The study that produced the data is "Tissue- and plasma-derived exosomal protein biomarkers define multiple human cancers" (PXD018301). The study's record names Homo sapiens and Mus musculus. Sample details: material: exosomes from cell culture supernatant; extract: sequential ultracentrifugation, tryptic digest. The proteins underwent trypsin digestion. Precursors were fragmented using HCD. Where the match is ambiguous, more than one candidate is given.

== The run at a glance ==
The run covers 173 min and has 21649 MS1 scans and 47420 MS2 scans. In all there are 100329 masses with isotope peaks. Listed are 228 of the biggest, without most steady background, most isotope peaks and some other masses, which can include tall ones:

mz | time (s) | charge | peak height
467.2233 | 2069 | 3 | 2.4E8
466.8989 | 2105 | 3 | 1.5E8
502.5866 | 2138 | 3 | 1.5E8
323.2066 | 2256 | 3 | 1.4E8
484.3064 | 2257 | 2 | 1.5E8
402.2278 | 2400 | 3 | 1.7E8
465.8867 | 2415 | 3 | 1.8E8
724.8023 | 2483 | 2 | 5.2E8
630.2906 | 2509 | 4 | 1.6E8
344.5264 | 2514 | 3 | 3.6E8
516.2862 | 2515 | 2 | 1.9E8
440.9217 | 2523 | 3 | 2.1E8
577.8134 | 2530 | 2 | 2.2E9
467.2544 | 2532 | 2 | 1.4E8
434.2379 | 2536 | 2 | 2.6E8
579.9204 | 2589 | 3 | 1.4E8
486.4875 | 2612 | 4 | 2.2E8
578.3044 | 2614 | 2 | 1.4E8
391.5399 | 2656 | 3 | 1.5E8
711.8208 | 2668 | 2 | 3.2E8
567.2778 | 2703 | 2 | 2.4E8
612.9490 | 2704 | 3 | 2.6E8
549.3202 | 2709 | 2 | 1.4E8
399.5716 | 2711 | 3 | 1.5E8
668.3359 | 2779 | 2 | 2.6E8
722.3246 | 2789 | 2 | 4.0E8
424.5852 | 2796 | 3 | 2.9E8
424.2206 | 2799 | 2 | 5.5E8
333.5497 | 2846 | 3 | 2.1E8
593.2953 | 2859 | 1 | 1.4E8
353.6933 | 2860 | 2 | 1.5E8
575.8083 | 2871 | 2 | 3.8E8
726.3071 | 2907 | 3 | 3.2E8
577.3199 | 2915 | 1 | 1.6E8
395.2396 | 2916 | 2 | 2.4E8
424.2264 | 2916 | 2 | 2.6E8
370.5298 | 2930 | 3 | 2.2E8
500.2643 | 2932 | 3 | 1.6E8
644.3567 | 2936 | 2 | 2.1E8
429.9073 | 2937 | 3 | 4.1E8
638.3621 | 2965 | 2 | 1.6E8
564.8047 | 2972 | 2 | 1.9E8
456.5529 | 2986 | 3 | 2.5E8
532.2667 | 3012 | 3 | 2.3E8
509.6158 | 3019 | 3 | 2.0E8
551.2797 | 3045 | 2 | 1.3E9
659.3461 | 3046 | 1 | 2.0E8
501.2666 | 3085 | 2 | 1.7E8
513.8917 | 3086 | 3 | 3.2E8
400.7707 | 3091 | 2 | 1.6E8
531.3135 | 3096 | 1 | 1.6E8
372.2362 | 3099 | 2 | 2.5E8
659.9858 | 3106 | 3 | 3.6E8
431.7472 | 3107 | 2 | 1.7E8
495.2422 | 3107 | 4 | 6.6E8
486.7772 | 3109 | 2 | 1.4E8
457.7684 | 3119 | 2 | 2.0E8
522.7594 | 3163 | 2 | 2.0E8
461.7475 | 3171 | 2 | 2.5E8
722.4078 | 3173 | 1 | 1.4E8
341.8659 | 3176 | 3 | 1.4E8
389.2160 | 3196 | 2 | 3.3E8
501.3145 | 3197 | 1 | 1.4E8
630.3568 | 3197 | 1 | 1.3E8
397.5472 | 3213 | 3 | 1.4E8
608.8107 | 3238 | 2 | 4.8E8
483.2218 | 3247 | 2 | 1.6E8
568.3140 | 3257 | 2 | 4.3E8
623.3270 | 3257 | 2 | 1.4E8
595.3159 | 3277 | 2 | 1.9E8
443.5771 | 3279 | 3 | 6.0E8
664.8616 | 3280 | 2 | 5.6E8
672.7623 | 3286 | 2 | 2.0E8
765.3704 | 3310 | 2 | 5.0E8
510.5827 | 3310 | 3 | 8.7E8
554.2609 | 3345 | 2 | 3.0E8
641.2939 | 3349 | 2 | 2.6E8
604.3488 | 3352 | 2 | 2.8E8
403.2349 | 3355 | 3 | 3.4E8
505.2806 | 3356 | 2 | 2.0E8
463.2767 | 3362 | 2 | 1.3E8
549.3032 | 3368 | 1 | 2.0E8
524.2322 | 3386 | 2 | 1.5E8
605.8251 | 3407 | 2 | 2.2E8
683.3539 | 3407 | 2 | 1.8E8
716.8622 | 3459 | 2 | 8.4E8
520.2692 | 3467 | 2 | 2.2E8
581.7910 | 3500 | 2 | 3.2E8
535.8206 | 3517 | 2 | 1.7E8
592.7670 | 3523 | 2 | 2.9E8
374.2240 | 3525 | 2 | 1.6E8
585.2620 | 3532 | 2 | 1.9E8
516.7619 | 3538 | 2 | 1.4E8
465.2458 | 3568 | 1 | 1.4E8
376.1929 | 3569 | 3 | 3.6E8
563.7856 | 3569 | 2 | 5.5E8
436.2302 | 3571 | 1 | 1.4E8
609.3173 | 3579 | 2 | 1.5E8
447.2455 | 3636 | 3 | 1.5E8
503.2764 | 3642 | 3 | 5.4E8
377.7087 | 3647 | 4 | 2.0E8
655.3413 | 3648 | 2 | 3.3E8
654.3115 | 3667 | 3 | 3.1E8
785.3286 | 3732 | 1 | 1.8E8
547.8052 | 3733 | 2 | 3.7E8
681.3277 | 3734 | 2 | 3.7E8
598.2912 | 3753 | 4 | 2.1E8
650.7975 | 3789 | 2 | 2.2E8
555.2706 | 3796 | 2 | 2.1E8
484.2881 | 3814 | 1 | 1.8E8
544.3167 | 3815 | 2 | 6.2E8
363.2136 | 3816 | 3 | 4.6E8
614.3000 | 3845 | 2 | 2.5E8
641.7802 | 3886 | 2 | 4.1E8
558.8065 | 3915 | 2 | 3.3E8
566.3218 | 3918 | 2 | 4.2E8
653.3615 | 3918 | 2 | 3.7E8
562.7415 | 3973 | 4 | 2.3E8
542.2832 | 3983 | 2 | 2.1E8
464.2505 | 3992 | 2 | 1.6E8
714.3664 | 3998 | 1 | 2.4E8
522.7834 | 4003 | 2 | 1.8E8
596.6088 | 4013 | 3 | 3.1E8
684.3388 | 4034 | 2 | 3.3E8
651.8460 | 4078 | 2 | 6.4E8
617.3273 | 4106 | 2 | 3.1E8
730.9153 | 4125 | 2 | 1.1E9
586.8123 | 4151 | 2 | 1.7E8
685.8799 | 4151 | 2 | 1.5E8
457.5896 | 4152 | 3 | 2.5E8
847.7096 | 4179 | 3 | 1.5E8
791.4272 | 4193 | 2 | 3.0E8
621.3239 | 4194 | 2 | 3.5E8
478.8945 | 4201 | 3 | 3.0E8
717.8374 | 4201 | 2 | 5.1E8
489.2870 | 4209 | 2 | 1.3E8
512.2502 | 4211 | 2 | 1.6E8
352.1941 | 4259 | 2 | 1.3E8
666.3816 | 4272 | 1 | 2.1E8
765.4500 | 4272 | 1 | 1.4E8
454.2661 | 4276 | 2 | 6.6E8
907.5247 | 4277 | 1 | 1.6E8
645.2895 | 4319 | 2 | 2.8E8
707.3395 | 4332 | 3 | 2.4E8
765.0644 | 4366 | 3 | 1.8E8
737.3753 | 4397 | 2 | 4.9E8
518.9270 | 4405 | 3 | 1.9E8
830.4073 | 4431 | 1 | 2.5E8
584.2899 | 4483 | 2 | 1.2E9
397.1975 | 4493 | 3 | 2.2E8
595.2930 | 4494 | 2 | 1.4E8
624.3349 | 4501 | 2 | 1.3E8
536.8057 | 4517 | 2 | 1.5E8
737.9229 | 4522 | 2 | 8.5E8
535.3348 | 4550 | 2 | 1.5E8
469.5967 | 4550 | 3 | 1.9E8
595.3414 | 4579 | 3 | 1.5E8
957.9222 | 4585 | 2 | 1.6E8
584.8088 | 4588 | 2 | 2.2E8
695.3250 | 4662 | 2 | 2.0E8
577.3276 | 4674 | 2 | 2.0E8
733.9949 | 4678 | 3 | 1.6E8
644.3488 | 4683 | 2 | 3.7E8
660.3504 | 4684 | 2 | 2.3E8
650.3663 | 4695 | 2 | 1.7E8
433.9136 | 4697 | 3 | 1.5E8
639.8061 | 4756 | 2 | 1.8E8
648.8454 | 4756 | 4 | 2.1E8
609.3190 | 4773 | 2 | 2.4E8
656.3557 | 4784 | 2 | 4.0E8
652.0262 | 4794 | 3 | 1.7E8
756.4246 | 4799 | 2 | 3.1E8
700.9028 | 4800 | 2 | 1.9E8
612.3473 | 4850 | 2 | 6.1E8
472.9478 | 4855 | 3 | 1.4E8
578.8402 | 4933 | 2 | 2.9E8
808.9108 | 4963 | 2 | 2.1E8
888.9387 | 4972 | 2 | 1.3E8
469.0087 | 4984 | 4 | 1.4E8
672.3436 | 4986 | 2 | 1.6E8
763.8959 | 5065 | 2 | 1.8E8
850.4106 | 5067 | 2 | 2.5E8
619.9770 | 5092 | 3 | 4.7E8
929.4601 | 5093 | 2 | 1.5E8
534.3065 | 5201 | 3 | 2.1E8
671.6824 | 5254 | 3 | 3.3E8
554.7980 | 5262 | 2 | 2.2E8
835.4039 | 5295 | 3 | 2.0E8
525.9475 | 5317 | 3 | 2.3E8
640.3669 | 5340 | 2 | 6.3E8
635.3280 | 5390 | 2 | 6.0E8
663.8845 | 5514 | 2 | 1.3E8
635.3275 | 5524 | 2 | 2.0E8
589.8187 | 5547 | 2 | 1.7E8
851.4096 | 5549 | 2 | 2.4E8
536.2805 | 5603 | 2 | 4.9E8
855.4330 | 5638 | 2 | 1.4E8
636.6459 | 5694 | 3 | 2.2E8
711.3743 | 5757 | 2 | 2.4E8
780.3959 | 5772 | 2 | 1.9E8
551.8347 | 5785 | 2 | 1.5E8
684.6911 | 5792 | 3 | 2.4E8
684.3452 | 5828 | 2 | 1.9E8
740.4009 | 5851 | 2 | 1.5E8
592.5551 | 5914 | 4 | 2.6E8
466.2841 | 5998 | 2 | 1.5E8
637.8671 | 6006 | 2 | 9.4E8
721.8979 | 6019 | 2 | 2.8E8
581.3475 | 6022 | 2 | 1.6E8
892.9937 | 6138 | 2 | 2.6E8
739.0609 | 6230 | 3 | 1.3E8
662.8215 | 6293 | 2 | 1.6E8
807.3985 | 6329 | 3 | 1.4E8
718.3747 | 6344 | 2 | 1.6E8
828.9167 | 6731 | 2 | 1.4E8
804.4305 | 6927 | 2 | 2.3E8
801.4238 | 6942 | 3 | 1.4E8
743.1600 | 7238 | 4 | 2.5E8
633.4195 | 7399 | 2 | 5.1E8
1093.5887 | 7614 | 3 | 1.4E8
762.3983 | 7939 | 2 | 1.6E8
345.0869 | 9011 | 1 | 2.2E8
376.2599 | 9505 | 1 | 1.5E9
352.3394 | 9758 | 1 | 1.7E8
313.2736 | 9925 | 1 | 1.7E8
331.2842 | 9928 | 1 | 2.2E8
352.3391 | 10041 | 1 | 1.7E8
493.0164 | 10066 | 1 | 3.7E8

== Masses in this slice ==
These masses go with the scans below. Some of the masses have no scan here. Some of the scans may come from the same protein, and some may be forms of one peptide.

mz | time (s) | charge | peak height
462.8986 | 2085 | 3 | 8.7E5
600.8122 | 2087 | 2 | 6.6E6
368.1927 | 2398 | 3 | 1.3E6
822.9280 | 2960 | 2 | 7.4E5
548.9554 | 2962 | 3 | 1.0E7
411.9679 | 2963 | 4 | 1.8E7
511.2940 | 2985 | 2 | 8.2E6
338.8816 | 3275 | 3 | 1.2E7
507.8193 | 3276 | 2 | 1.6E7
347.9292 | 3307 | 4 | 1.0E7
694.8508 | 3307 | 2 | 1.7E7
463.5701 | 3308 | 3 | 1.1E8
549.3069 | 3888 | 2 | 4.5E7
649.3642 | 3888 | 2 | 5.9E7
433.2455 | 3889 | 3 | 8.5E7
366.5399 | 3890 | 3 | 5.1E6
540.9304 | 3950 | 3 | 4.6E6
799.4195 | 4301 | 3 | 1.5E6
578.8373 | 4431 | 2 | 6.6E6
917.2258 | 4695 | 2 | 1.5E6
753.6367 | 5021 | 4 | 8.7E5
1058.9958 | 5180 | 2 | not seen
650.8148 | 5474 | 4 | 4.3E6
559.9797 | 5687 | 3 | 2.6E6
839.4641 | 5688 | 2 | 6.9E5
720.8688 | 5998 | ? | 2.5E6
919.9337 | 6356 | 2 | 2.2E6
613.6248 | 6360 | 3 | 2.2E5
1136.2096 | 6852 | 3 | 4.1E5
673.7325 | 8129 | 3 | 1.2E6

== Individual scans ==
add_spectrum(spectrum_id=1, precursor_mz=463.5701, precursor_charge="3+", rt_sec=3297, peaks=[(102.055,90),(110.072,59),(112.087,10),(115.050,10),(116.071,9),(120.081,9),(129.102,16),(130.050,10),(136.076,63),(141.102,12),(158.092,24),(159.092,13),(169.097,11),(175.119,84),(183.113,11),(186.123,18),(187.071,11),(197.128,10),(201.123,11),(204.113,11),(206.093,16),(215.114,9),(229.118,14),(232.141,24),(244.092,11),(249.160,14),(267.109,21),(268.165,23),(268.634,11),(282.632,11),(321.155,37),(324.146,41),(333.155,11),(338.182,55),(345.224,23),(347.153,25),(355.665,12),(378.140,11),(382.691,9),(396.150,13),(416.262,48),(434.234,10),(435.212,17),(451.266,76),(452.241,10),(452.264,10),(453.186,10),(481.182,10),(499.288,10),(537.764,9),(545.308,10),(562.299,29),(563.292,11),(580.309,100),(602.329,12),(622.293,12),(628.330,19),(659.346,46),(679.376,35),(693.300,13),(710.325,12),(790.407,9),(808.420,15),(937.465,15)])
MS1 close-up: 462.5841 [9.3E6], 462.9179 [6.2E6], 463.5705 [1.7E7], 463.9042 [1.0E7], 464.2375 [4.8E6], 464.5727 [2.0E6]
Interpreted peaks: {"175.119": "y1", "338.182": "y2", "451.266": "y3", "580.309": "y4", "679.376": "y5", "808.420": "y6", "937.465": "y7", "537.764": "y8 2+", "158.092": "b2 2+", "452.241": "b3", "710.325": "b5", "355.665": "b5 2+", "321.155": "y2-NH3", "562.299": "y4-H2O", "790.407": "y6-H2O", "622.293": "y9-NH3 2+", "434.234": "b3-H2O", "435.212": "b3-NH3", "282.632": "b4-NH3 2+", "693.300": "b5-NH3", "347.153": "b5-NH3 2+", "201.123": "internal-EV-CO", "229.118": "internal-EV", "267.109": "internal-HE", "324.146": "internal-WH", "378.140": "internal-HEE-H2O", "396.150": "internal-HEE", "453.186": "internal-WHE", "102.055": "immonium E", "110.072": "immonium H", "112.087": "immonium R-NH3", "136.076": "immonium Y", "159.092": "immonium W"}
Candidate peptides:
  KWHEEVEIYR (secure)

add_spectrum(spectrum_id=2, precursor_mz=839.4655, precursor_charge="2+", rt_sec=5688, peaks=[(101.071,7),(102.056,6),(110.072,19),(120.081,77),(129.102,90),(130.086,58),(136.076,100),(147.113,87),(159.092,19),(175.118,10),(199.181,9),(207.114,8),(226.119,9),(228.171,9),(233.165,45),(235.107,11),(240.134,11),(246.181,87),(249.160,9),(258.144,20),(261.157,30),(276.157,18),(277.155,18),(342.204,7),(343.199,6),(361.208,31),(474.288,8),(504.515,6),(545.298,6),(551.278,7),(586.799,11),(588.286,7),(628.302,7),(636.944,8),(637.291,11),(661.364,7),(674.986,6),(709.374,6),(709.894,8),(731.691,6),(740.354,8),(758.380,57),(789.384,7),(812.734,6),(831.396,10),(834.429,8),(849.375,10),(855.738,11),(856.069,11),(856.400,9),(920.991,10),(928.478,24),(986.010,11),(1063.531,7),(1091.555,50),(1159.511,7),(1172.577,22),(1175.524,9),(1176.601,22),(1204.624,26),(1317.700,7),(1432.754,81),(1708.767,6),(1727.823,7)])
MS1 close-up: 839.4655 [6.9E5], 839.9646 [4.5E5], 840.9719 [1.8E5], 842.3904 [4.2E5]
Interpreted peaks: {"147.113": "y1", "246.181": "y2", "361.208": "y3", "474.288": "y4", "709.374": "y12 2+", "261.157": "b2", "758.380": "b6", "928.478": "b8", "1091.555": "b9", "1204.624": "b10", "1317.700": "b11", "1432.754": "b12", "129.102": "y1-H2O", "130.086": "y1-NH3", "228.171": "y2-H2O", "343.199": "y3-H2O", "740.354": "b6-H2O", "233.165": "a2", "249.160": "internal-IY-CO", "277.155": "internal-IY", "102.056": "immonium E", "120.081": "immonium F", "136.076": "immonium Y"}
Candidate peptides:
  FIPREN(deam)GIYLIDVK (secure)

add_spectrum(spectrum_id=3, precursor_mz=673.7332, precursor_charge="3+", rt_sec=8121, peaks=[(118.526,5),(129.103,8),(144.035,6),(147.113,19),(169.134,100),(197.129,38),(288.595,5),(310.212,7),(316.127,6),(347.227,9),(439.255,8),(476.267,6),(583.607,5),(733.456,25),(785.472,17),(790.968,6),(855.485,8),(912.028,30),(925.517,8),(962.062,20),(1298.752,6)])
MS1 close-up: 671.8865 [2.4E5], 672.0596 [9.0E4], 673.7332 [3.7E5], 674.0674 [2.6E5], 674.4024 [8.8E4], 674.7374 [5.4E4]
Interpreted peaks: {"147.113": "y1", "347.227": "y3", "476.267": "y4", "785.472": "y7", "733.456": "y13 2+", "790.968": "y14 2+", "855.485": "y15 2+", "912.028": "y16 2+", "197.129": "b2", "310.212": "b3", "439.255": "b4", "129.103": "y1-H2O", "169.134": "a2"}
Candidate peptides:
  PVLEDLRQGLLPVLESLK (probable)

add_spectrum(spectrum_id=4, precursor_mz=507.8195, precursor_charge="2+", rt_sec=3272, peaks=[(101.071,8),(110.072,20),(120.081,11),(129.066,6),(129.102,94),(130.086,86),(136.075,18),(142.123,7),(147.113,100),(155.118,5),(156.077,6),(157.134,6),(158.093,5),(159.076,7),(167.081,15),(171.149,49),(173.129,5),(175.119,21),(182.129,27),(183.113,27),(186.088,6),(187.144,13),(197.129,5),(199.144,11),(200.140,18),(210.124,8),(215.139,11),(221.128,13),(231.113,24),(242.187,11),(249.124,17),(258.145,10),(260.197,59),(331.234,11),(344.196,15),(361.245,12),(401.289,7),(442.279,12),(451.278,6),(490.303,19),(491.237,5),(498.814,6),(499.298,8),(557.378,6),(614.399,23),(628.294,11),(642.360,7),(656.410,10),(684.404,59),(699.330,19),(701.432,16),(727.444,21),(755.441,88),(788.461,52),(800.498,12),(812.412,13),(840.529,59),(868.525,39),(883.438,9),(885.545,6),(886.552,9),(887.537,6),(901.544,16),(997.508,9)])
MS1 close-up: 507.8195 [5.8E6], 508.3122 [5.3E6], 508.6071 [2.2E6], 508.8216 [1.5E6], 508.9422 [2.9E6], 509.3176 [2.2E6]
Interpreted peaks: {"147.113": "y1", "260.197": "y2", "331.234": "y3", "800.498": "y7", "901.544": "y8", "451.278": "y8 2+", "215.139": "b2", "442.279": "b4", "684.404": "b6", "755.441": "b7", "868.525": "b8", "129.102": "y1-H2O", "130.086": "y1-NH3", "242.187": "y2-H2O", "197.129": "b2-H2O", "187.144": "a2", "656.410": "a6", "727.444": "a7", "840.529": "a8", "498.814": "precursor-H2O 2+"}
Candidate peptides:
  LTARLEALK (probable)
Probably mixed in: QVSSGGVLLR (2+, m/z 508.30): y1 175.119, y3 401.289, y5 557.378, y6 614.399, y7 701.432, y8 788.461, y9 887.537

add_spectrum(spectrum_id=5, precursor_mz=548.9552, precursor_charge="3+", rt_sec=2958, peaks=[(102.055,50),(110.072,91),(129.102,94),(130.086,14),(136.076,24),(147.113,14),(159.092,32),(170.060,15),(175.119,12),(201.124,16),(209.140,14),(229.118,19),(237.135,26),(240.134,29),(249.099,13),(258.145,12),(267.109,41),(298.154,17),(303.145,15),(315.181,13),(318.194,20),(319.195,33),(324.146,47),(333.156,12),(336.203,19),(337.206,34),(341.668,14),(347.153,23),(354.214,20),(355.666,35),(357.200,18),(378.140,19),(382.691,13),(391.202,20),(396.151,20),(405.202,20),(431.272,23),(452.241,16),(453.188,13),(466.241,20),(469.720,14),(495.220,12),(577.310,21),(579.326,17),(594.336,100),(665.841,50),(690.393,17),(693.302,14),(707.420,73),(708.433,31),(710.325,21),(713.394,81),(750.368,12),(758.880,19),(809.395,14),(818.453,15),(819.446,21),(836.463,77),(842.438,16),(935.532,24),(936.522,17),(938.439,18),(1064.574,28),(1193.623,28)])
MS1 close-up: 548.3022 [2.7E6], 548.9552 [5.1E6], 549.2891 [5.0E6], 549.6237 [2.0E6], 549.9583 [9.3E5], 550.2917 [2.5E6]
Compared with scan 1, the neutral mass is about 256.16 Da heavier. The peaks in common include that scan's b3, b5 and b5 2+. Moved by the same mass: that scan's y1 to 431.272 (y3 here), y2 to 594.336 (y4 here), y3 to 707.420 (y5 here), y4 to 836.463 (y6 here), y5 to 935.532 (y7 here).
Interpreted peaks: {"147.113": "y1", "431.272": "y3", "594.336": "y4", "707.420": "y5", "354.214": "y5 2+", "836.463": "y6", "935.532": "y7", "1064.574": "y8", "1193.623": "y9", "665.841": "y10 2+", "758.880": "y11 2+", "315.181": "b2", "452.241": "b3", "710.325": "b5", "355.666": "b5 2+", "809.395": "b6", "405.202": "b6 2+", "938.439": "b7", "469.720": "b7 2+", "129.102": "y1-H2O", "130.086": "y1-NH3", "258.145": "y2-NH3", "577.310": "y4-NH3", "690.393": "y5-NH3", "818.453": "y6-H2O", "750.368": "y11-NH3 2+", "298.154": "b2-NH3", "693.302": "b5-NH3", "347.153": "b5-NH3 2+", "201.124": "internal-EV-CO", "229.118": "internal-EV", "249.099": "internal-HE-H2O", "267.109": "internal-HE", "324.146": "internal-WH", "378.140": "internal-HEE-H2O", "396.151": "internal-HEE", "453.188": "internal-WHE", "495.220": "internal-HEEV", "102.055": "immonium E", "110.072": "immonium H", "136.076": "immonium Y", "159.092": "immonium W"}
Candidate peptides:
  KWHEEVEIYRQK (secure)

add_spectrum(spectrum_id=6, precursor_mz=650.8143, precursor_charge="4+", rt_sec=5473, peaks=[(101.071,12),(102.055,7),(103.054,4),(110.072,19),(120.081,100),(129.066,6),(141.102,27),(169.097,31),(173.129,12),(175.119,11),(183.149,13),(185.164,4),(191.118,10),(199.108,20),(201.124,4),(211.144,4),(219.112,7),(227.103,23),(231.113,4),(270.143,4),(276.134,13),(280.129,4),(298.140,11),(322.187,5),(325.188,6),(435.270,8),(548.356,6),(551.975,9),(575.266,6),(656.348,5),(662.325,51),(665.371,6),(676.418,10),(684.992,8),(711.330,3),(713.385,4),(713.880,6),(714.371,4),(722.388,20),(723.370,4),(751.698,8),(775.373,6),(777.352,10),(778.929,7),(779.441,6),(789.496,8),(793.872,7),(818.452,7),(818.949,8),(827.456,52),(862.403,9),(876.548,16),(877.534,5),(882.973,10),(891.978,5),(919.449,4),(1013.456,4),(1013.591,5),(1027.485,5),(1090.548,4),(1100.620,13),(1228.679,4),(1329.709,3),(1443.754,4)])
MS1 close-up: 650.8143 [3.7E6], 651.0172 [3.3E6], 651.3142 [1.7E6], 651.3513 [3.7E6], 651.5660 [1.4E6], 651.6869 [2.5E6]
Interpreted peaks: {"175.119": "y1", "322.187": "y2", "662.325": "y5", "777.352": "y6", "775.373": "b8-H2O", "102.055": "immonium E", "110.072": "immonium H", "120.081": "immonium F"}
Candidate peptides:
  GTFASLSELHC(cam)DRLHVDPENFR (uncertain)

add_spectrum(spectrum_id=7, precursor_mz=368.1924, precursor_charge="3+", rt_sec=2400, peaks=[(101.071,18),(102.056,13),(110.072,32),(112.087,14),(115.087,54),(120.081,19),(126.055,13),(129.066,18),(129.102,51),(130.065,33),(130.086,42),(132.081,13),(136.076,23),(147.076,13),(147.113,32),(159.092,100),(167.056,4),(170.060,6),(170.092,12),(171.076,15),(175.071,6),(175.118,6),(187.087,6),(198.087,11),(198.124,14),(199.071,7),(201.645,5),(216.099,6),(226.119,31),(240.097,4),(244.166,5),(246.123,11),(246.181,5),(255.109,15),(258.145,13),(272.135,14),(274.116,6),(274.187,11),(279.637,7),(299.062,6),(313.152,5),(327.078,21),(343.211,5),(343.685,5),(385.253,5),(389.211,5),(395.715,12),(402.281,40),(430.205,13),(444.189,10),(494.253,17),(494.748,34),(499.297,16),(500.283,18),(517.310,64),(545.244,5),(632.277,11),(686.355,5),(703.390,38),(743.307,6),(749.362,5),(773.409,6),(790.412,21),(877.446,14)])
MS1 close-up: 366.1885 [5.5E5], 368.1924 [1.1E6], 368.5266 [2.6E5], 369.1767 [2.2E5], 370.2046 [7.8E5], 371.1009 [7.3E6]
Interpreted peaks: {"147.113": "y1", "246.181": "y2", "402.281": "y3", "201.645": "y3 2+", "517.310": "y4", "703.390": "y5", "395.715": "y6 2+", "877.446": "y7", "226.119": "b2", "313.152": "b3", "129.102": "y1-H2O", "130.086": "y1-NH3", "385.253": "y3-NH3", "499.297": "y4-H2O", "500.283": "y4-NH3", "343.685": "y5-NH3 2+", "494.253": "y8-H2O 2+", "494.748": "y8-NH3 2+", "198.124": "a2", "147.076": "internal-SS-CO", "175.071": "internal-SS", "198.087": "internal-QS-H2O", "216.099": "internal-QS", "272.135": "internal-DR", "545.244": "internal-SWDR", "101.071": "immonium Q", "112.087": "immonium R-NH3", "159.092": "immonium W"}
Candidate peptides:
  PQSSWDRVK (secure)

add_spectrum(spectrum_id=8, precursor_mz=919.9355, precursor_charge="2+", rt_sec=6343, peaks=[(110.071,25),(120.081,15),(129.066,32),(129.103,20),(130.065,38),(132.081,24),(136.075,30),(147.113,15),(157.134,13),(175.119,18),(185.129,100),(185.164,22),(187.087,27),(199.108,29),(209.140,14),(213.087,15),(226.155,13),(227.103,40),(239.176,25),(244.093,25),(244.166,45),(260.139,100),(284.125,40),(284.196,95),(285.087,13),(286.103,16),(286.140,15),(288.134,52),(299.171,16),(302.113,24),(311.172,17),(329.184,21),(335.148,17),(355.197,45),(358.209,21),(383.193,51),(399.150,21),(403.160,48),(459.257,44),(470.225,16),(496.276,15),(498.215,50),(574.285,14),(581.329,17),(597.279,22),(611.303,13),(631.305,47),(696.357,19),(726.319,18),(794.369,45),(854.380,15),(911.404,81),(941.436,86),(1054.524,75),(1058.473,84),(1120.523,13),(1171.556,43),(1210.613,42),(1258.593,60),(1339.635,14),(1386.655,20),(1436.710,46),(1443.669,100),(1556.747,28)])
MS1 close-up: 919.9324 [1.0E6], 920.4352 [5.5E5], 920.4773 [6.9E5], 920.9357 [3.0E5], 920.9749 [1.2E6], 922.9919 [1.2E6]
Interpreted peaks: {"147.113": "y1", "244.166": "y2", "358.209": "y3", "459.257": "y4", "574.285": "y5", "631.305": "y6", "794.369": "y7", "941.436": "y8", "1054.524": "y9", "1210.613": "y11", "1436.710": "y13", "288.134": "b2", "403.160": "b3", "129.103": "y1-H2O", "226.155": "y2-H2O", "260.139": "a2", "284.125": "internal-PEG", "286.140": "internal-EGV", "383.193": "internal-PEGV", "399.150": "internal-DPEG", "496.276": "internal-PEGVI", "120.081": "immonium F", "136.075": "immonium Y"}
Candidate peptides:
  TWDPEGVIFYGDTNPK (secure)

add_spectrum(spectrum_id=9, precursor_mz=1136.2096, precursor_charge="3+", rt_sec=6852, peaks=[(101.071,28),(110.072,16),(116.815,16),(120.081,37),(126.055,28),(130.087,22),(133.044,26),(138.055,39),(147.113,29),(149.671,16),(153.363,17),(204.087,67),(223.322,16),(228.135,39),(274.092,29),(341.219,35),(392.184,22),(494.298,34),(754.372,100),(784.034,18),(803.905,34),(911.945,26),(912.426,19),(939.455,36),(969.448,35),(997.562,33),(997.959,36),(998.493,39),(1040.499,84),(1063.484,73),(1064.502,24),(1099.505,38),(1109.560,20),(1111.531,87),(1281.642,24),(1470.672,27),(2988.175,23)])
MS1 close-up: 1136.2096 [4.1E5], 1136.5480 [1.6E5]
Interpreted peaks: {"147.113": "y1", "494.298": "y4", "939.455": "y8", "1040.499": "y9", "1111.531": "y10", "1281.642": "y12", "228.135": "b3", "341.219": "b4", "754.372": "b15 2+", "803.905": "b16 2+", "911.945": "b18 2+", "969.448": "b19 2+", "997.959": "b20 2+", "1063.484": "b21 2+", "130.087": "y1-NH3", "101.071": "a2", "110.072": "immonium H", "120.081": "immonium F", "133.044": "immonium C(cam)"}
Candidate peptides:
  AGVLAGHDNRVSC(cam)LGVTDDGMAVATGSWDSFLK (probable)

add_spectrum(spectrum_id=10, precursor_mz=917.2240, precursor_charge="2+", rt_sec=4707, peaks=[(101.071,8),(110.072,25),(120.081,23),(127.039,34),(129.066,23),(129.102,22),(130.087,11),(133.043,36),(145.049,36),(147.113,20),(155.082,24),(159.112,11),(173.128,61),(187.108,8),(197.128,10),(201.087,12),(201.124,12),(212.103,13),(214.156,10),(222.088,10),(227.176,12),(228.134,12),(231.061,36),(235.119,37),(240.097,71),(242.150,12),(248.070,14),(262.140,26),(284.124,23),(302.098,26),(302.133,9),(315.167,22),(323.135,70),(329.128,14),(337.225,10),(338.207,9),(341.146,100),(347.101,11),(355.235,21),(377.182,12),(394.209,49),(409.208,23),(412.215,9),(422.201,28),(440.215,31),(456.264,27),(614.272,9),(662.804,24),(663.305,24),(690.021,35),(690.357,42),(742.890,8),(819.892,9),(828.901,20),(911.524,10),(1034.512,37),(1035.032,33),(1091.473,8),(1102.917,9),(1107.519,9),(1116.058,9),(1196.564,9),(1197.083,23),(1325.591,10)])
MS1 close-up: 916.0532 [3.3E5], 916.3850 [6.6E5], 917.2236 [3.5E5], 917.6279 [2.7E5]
Interpreted peaks: no assignments
Candidate peptides: unidentified

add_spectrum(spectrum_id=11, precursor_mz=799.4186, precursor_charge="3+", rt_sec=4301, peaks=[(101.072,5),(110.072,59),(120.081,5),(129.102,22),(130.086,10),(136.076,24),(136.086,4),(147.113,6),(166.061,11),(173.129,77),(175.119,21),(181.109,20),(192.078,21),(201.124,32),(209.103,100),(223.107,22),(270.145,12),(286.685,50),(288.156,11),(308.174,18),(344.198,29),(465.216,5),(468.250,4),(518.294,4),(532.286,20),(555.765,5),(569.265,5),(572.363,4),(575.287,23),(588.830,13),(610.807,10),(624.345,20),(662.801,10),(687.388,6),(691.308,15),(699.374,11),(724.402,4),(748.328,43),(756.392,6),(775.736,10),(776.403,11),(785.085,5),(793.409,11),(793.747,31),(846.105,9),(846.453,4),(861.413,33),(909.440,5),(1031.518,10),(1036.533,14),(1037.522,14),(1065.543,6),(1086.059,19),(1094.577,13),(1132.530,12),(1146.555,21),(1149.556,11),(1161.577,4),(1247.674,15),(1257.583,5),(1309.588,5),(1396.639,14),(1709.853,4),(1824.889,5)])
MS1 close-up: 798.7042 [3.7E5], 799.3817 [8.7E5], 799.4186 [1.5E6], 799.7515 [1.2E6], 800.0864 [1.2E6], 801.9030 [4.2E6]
Interpreted peaks: {"175.119": "y1", "572.363": "y4", "286.685": "y4 2+", "687.388": "y5", "344.198": "y5 2+", "1149.556": "y9", "575.287": "y9 2+", "610.807": "y10 2+", "1094.577": "y18 2+", "775.736": "y19 3+", "209.103": "b2", "308.174": "b3", "468.250": "b8 2+", "532.286": "b9 2+", "588.830": "b10 2+", "1247.674": "b11", "624.345": "b11 2+", "1709.853": "b15", "1824.889": "b16", "1132.530": "y9-NH3", "1036.533": "y17-NH3 2+", "1086.059": "y18-NH3 2+", "181.109": "a2", "793.409": "precursor-H2O 3+", "793.747": "precursor-NH3 3+", "101.072": "immonium Q", "110.072": "immonium H", "136.076": "immonium Y"}
Candidate peptides:
  AHVETLRQQLAPYSDDLRQR (probable)

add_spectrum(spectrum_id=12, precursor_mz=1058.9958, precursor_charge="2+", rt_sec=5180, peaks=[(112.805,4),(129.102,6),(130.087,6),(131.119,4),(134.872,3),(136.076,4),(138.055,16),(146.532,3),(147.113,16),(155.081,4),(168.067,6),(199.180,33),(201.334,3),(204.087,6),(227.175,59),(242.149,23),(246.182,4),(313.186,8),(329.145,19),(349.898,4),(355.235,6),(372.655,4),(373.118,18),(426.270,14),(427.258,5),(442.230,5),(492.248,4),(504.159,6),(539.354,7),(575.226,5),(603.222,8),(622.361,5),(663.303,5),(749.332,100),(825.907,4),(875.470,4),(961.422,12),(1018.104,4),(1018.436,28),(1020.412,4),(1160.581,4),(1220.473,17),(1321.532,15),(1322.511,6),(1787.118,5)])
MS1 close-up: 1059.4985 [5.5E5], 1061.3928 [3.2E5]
Interpreted peaks: {"147.113": "y1", "246.182": "y2", "492.248": "y4", "749.332": "y6", "961.422": "y8", "1018.436": "y9", "1220.473": "y11", "1321.532": "y12", "227.175": "b2", "539.354": "b5", "129.102": "y1-H2O", "130.087": "y1-NH3", "199.180": "a2", "155.081": "internal-GP", "242.149": "internal-IQ", "313.186": "internal-IQA", "329.145": "internal-QAE", "355.235": "internal-LIQ", "373.118": "internal-N(deam)PC(cam)", "426.270": "internal-LIQA", "442.230": "internal-IQAE", "504.159": "internal-PC(cam)DM", "603.222": "internal-PC(cam)DMV"}
Candidate peptides:
  LLIQAEQTSDGPN(deam)PC(cam)DMVK (secure)

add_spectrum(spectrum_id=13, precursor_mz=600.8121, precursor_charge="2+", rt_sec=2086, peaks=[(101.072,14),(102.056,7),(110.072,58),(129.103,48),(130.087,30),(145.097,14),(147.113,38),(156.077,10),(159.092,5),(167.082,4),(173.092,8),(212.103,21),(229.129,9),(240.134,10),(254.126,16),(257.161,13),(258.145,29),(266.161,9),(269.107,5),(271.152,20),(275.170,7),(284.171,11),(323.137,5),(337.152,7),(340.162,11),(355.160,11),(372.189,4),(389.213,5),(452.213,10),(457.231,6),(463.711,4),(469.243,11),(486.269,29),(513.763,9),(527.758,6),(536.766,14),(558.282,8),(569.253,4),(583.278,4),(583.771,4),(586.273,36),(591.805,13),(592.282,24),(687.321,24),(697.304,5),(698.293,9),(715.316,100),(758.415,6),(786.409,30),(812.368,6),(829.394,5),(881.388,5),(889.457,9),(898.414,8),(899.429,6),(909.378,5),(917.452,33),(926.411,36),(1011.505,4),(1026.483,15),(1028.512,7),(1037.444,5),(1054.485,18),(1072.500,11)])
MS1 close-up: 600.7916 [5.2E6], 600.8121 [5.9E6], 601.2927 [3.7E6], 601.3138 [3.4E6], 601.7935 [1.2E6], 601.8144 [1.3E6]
Interpreted peaks: {"147.113": "y1", "284.171": "y2", "1028.512": "y8", "173.092": "b2", "786.409": "b7", "917.452": "b8", "527.758": "b9 2+", "129.103": "y1-H2O", "130.087": "y1-NH3", "266.161": "y2-H2O", "1011.505": "y8-NH3", "899.429": "b8-H2O", "145.097": "a2", "758.415": "a7", "889.457": "a8", "591.805": "precursor-H2O 2+", "101.072": "immonium Q", "102.056": "immonium E", "110.072": "immonium H"}
Candidate peptides:
  TASLRQEMHK (uncertain)

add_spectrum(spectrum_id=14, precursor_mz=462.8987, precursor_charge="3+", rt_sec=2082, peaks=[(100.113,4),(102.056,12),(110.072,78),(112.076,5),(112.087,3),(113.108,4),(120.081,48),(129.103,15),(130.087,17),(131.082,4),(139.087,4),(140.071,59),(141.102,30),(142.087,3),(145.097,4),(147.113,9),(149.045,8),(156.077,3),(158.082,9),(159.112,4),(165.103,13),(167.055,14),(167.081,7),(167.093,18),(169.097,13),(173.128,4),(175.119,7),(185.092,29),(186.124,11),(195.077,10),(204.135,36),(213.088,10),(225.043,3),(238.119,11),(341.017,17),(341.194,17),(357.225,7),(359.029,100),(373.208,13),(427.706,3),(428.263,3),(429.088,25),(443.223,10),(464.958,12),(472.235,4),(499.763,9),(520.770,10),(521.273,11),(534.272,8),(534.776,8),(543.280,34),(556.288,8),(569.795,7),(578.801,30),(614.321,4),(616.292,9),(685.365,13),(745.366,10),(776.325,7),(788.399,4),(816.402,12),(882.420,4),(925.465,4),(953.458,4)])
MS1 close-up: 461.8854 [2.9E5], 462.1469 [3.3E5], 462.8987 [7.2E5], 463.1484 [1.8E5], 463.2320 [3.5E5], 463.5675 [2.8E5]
Interpreted peaks: {"147.113": "y1", "341.194": "y2", "472.235": "y3", "443.223": "y6 2+", "499.763": "y7 2+", "543.280": "y8 2+", "578.801": "y9 2+", "129.103": "y1-H2O", "130.087": "y1-NH3", "534.272": "y8-H2O 2+", "569.795": "y9-H2O 2+", "213.088": "b2-H2O", "102.056": "a1", "357.225": "internal-SLR", "373.208": "internal-TASL", "428.263": "internal-ASLR", "110.072": "immonium H", "112.087": "immonium R-NH3", "534.776": "y8-H2O 2+ M+1"}
Candidate peptides:
  ETASLRQEMH(cam)K (favoured)

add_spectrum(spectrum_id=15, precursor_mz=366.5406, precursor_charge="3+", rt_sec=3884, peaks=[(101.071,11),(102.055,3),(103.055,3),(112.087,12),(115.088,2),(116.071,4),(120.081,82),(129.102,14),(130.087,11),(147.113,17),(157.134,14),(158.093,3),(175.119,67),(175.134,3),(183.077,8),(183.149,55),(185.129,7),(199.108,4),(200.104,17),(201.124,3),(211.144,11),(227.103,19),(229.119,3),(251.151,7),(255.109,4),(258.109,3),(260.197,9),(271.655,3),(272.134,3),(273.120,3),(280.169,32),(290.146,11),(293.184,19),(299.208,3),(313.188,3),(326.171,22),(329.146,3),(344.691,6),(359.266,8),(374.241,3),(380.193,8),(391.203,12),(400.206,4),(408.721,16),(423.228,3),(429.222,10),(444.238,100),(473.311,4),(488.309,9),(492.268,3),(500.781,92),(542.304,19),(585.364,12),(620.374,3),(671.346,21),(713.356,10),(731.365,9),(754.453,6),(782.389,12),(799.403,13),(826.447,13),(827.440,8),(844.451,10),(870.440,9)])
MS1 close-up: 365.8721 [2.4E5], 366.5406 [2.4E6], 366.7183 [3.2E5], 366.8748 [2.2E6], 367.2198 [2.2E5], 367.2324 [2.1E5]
Interpreted peaks: {"175.119": "y1", "290.146": "y2", "280.169": "y4 2+", "344.691": "y5 2+", "408.721": "y6 2+", "444.238": "y7 2+", "500.781": "y8 2+", "211.144": "b2", "158.093": "y1-NH3", "272.134": "y2-H2O", "273.120": "y2-NH3", "429.222": "y3-NH3", "542.304": "y4-NH3", "271.655": "y4-NH3 2+", "671.346": "y5-NH3", "799.403": "y6-NH3", "400.206": "y6-NH3 2+", "870.440": "y7-NH3", "492.268": "y8-NH3 2+", "183.149": "a2", "157.134": "internal-LA-CO", "185.129": "internal-LA", "200.104": "internal-AQ", "258.109": "internal-QE", "313.188": "internal-LAQ", "329.146": "internal-AQE", "101.071": "immonium Q", "102.055": "immonium E", "112.087": "immonium R-NH3"}
Candidate peptides:
  PLAQELRDR (secure)

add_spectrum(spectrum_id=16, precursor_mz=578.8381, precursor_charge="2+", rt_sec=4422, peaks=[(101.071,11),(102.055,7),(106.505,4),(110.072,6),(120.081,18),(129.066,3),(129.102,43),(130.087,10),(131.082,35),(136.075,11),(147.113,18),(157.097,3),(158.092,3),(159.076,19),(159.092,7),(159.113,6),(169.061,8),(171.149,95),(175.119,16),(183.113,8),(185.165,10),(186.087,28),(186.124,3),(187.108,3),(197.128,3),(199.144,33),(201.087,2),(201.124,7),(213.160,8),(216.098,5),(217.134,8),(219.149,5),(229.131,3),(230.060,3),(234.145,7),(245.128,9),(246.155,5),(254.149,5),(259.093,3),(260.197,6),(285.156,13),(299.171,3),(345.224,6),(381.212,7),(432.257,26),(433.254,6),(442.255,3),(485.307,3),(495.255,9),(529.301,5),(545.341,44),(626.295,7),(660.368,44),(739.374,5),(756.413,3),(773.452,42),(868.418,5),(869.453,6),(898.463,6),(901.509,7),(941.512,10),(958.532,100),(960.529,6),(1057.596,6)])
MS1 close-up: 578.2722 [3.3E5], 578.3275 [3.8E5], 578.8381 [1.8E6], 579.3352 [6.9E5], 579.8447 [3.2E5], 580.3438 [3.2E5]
Interpreted peaks: {"175.119": "y1", "246.155": "y2", "345.224": "y3", "432.257": "y4", "545.341": "y5", "660.368": "y6", "773.452": "y7", "901.509": "y8", "958.532": "y9", "1057.596": "y10", "529.301": "y10 2+", "199.144": "b2", "158.092": "y1-NH3", "229.131": "y2-NH3", "442.255": "y8-H2O 2+", "941.512": "y9-NH3", "171.149": "a2", "129.102": "internal-VG-CO", "157.097": "internal-VG", "159.113": "internal-SV-CO", "183.113": "internal-IS-H2O", "186.087": "internal-GQ", "187.108": "internal-SV", "201.124": "internal-IS", "285.156": "internal-VGQ", "299.171": "internal-GQL", "101.071": "immonium Q"}
Candidate peptides:
  VVGQLDISVAR (secure)

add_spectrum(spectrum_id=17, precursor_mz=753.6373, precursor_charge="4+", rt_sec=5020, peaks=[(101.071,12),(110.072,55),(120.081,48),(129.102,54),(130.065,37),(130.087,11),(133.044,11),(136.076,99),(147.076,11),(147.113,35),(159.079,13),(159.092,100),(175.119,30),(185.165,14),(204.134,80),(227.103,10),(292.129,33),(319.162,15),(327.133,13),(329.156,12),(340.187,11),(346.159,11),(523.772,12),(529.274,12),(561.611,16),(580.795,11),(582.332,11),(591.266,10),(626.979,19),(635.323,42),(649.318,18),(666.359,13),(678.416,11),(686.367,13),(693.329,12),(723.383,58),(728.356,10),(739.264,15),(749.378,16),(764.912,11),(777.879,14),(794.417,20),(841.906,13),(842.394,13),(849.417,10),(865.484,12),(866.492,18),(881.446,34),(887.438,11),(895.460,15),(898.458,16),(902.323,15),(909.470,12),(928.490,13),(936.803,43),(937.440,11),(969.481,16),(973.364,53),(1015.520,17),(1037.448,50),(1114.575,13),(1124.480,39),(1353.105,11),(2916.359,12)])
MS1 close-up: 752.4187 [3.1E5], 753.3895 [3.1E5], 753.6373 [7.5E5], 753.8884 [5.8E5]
Interpreted peaks: {"175.119": "y1", "329.156": "b3", "909.470": "b8", "523.772": "b9 2+", "580.795": "b10 2+", "649.318": "b11 2+", "777.879": "b13 2+", "841.906": "b14 2+", "561.611": "b14 3+", "898.458": "b15 2+", "340.187": "internal-PEI", "101.071": "immonium Q", "110.072": "immonium H", "159.092": "immonium W"}
Candidate peptides:
  DGRPEIQLHNHWAQLTVGAGPRLDDGR at M+3 (probable)

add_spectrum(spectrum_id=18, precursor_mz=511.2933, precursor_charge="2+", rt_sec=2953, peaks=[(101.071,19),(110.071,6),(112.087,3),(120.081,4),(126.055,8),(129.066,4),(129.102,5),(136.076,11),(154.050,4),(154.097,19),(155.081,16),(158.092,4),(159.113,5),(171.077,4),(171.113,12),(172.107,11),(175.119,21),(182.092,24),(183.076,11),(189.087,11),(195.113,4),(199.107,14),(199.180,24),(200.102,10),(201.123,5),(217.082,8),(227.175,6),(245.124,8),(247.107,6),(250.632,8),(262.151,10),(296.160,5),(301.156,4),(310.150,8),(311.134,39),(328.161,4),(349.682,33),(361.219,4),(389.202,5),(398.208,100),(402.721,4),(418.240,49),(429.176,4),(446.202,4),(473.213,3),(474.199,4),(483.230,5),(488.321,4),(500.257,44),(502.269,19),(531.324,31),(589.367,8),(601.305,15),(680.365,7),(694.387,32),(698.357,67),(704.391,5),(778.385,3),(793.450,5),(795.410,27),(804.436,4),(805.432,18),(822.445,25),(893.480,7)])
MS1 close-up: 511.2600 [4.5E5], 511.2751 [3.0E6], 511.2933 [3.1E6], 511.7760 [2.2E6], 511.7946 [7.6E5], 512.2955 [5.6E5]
Interpreted peaks: {"175.119": "y1", "262.151": "y2", "601.305": "y6", "301.156": "y6 2+", "698.357": "y7", "349.682": "y7 2+", "795.410": "y8", "398.208": "y8 2+", "227.175": "b2", "589.367": "b6", "158.092": "y1-NH3", "245.124": "y2-NH3", "778.385": "y8-NH3", "389.202": "y8-H2O 2+", "199.180": "a2", "112.087": "immonium R-NH3"}
Candidate peptides:
  LLPPAPGNSR (secure)

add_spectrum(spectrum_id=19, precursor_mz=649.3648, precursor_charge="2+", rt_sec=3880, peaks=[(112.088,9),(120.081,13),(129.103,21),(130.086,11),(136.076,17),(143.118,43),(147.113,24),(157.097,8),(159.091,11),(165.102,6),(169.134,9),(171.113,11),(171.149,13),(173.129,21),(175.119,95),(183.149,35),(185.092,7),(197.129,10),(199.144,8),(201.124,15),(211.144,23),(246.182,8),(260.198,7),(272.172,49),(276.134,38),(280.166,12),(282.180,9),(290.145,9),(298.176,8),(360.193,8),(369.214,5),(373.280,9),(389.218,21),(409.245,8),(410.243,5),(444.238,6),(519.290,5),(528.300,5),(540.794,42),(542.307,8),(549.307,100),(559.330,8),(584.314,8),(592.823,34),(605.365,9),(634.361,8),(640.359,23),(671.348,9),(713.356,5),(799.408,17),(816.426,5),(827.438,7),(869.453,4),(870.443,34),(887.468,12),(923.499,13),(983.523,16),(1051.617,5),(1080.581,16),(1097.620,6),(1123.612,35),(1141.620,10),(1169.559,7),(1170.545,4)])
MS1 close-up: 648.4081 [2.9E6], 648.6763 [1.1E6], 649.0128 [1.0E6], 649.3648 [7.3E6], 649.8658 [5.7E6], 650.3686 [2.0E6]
Compared with scan 15, the neutral mass is about 200.12 Da heavier. The two peak together, so the shorter may have broken off the longer in the ion source. Shared peaks include scan 15's y1, y2 and y7 2+.
Interpreted peaks: {"175.119": "y1", "290.145": "y2", "559.330": "y4", "816.426": "y6", "887.468": "y7", "444.238": "y7 2+", "1097.620": "y9", "549.307": "y9 2+", "592.823": "y10 2+", "201.124": "b2", "298.176": "b3", "1123.612": "b10", "542.307": "y4-NH3", "671.348": "y5-NH3", "799.408": "y6-NH3", "869.453": "y7-H2O", "870.443": "y7-NH3", "983.523": "y8-NH3", "1080.581": "y9-NH3", "540.794": "y9-NH3 2+", "584.314": "y10-NH3 2+", "280.166": "b3-H2O", "173.129": "a2", "640.359": "precursor-H2O 2+", "157.097": "internal-SP-CO", "183.149": "internal-PL-CO", "185.092": "internal-SP", "211.144": "internal-PL", "282.180": "internal-PLA", "369.214": "internal-SPLA", "410.243": "internal-PLAQ", "112.088": "immonium R-NH3"}
Candidate peptides:
  LSPLAQELRDR (secure)

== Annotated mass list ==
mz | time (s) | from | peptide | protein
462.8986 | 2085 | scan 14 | ETASLRQEMH(cam)K (uncertain) | APOA1 of Bos taurus, a contaminant, if the peptide is right
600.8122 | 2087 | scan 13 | TASLRQEMHK (uncertain) | APOA1 of Bos taurus, a contaminant, if the peptide is right
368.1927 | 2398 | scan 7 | PQSSWDRVK | APOA1 of Bos taurus, a contaminant
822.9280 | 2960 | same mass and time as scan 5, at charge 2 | KWHEEVEIYRQK | APOA1 of Bos taurus, a contaminant
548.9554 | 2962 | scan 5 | KWHEEVEIYRQK | APOA1 of Bos taurus, a contaminant
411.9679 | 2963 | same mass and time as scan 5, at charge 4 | KWHEEVEIYRQK | APOA1 of Bos taurus, a contaminant
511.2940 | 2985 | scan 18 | LLPPAPGNSR | PLXNA1
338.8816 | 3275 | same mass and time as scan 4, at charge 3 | LTARLEALK | APOA1 of Bos taurus, a contaminant
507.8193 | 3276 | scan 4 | LTARLEALK | APOA1 of Bos taurus, a contaminant
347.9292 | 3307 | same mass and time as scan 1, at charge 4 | KWHEEVEIYR | APOA1 of Bos taurus, a contaminant
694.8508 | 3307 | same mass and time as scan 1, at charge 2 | KWHEEVEIYR | APOA1 of Bos taurus, a contaminant
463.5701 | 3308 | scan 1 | KWHEEVEIYR | APOA1 of Bos taurus, a contaminant
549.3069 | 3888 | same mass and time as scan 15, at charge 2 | PLAQELRDR | APOA1 of Bos taurus, a contaminant
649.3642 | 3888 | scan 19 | LSPLAQELRDR | APOA1 of Bos taurus, a contaminant
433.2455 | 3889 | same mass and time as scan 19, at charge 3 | LSPLAQELRDR | APOA1 of Bos taurus, a contaminant
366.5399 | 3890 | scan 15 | PLAQELRDR | APOA1 of Bos taurus, a contaminant
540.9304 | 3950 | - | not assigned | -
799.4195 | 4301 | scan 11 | AHVETLRQQLAPYSDDLRQR | APOA1 of Bos taurus, a contaminant
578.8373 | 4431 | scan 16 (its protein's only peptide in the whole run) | VVGQLDISVAR | Colec10 (rests on one peptide)
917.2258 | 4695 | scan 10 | not assigned | -
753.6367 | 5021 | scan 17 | DGRPEIQLHNHWAQLTVGAGPRLDDGR at M+3 | SHBG
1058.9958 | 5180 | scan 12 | LLIQAEQTSDGPN(deam)PC(cam)DMVK | CACNA2D1
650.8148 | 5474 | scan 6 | GTFASLSELHC(cam)DRLHVDPENFR (uncertain) | -
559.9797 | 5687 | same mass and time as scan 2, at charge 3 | FIPREN(deam)GIYLIDVK | Flna
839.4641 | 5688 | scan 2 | FIPREN(deam)GIYLIDVK | Flna
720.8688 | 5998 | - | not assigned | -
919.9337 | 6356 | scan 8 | TWDPEGVIFYGDTNPK | SHBG
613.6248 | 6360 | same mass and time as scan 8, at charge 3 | TWDPEGVIFYGDTNPK | SHBG
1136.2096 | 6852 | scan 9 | AGVLAGHDNRVSC(cam)LGVTDDGMAVATGSWDSFLK | GNB2 (or a close relative)
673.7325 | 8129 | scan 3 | PVLEDLRQGLLPVLESLK | APOA1 of Bos taurus, a contaminant

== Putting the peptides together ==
- Scans 1, 3, 4, 5, 7, 11, 15 and 19: 8 peptides of Apolipoprotein A-I (APOA1, P15497, Bos taurus), a common contaminant. These scans cover residues 27-35, 130-141, 164-174, 177-205 and 231-248 of its 265 residues. Scans 13 and 14 may belong here too.
- Scans 8 and 17: 2 peptides of Sex hormone-binding globulin (SHBG, P04278). These scans cover residues 77-92 and 102-128 of its 402 residues.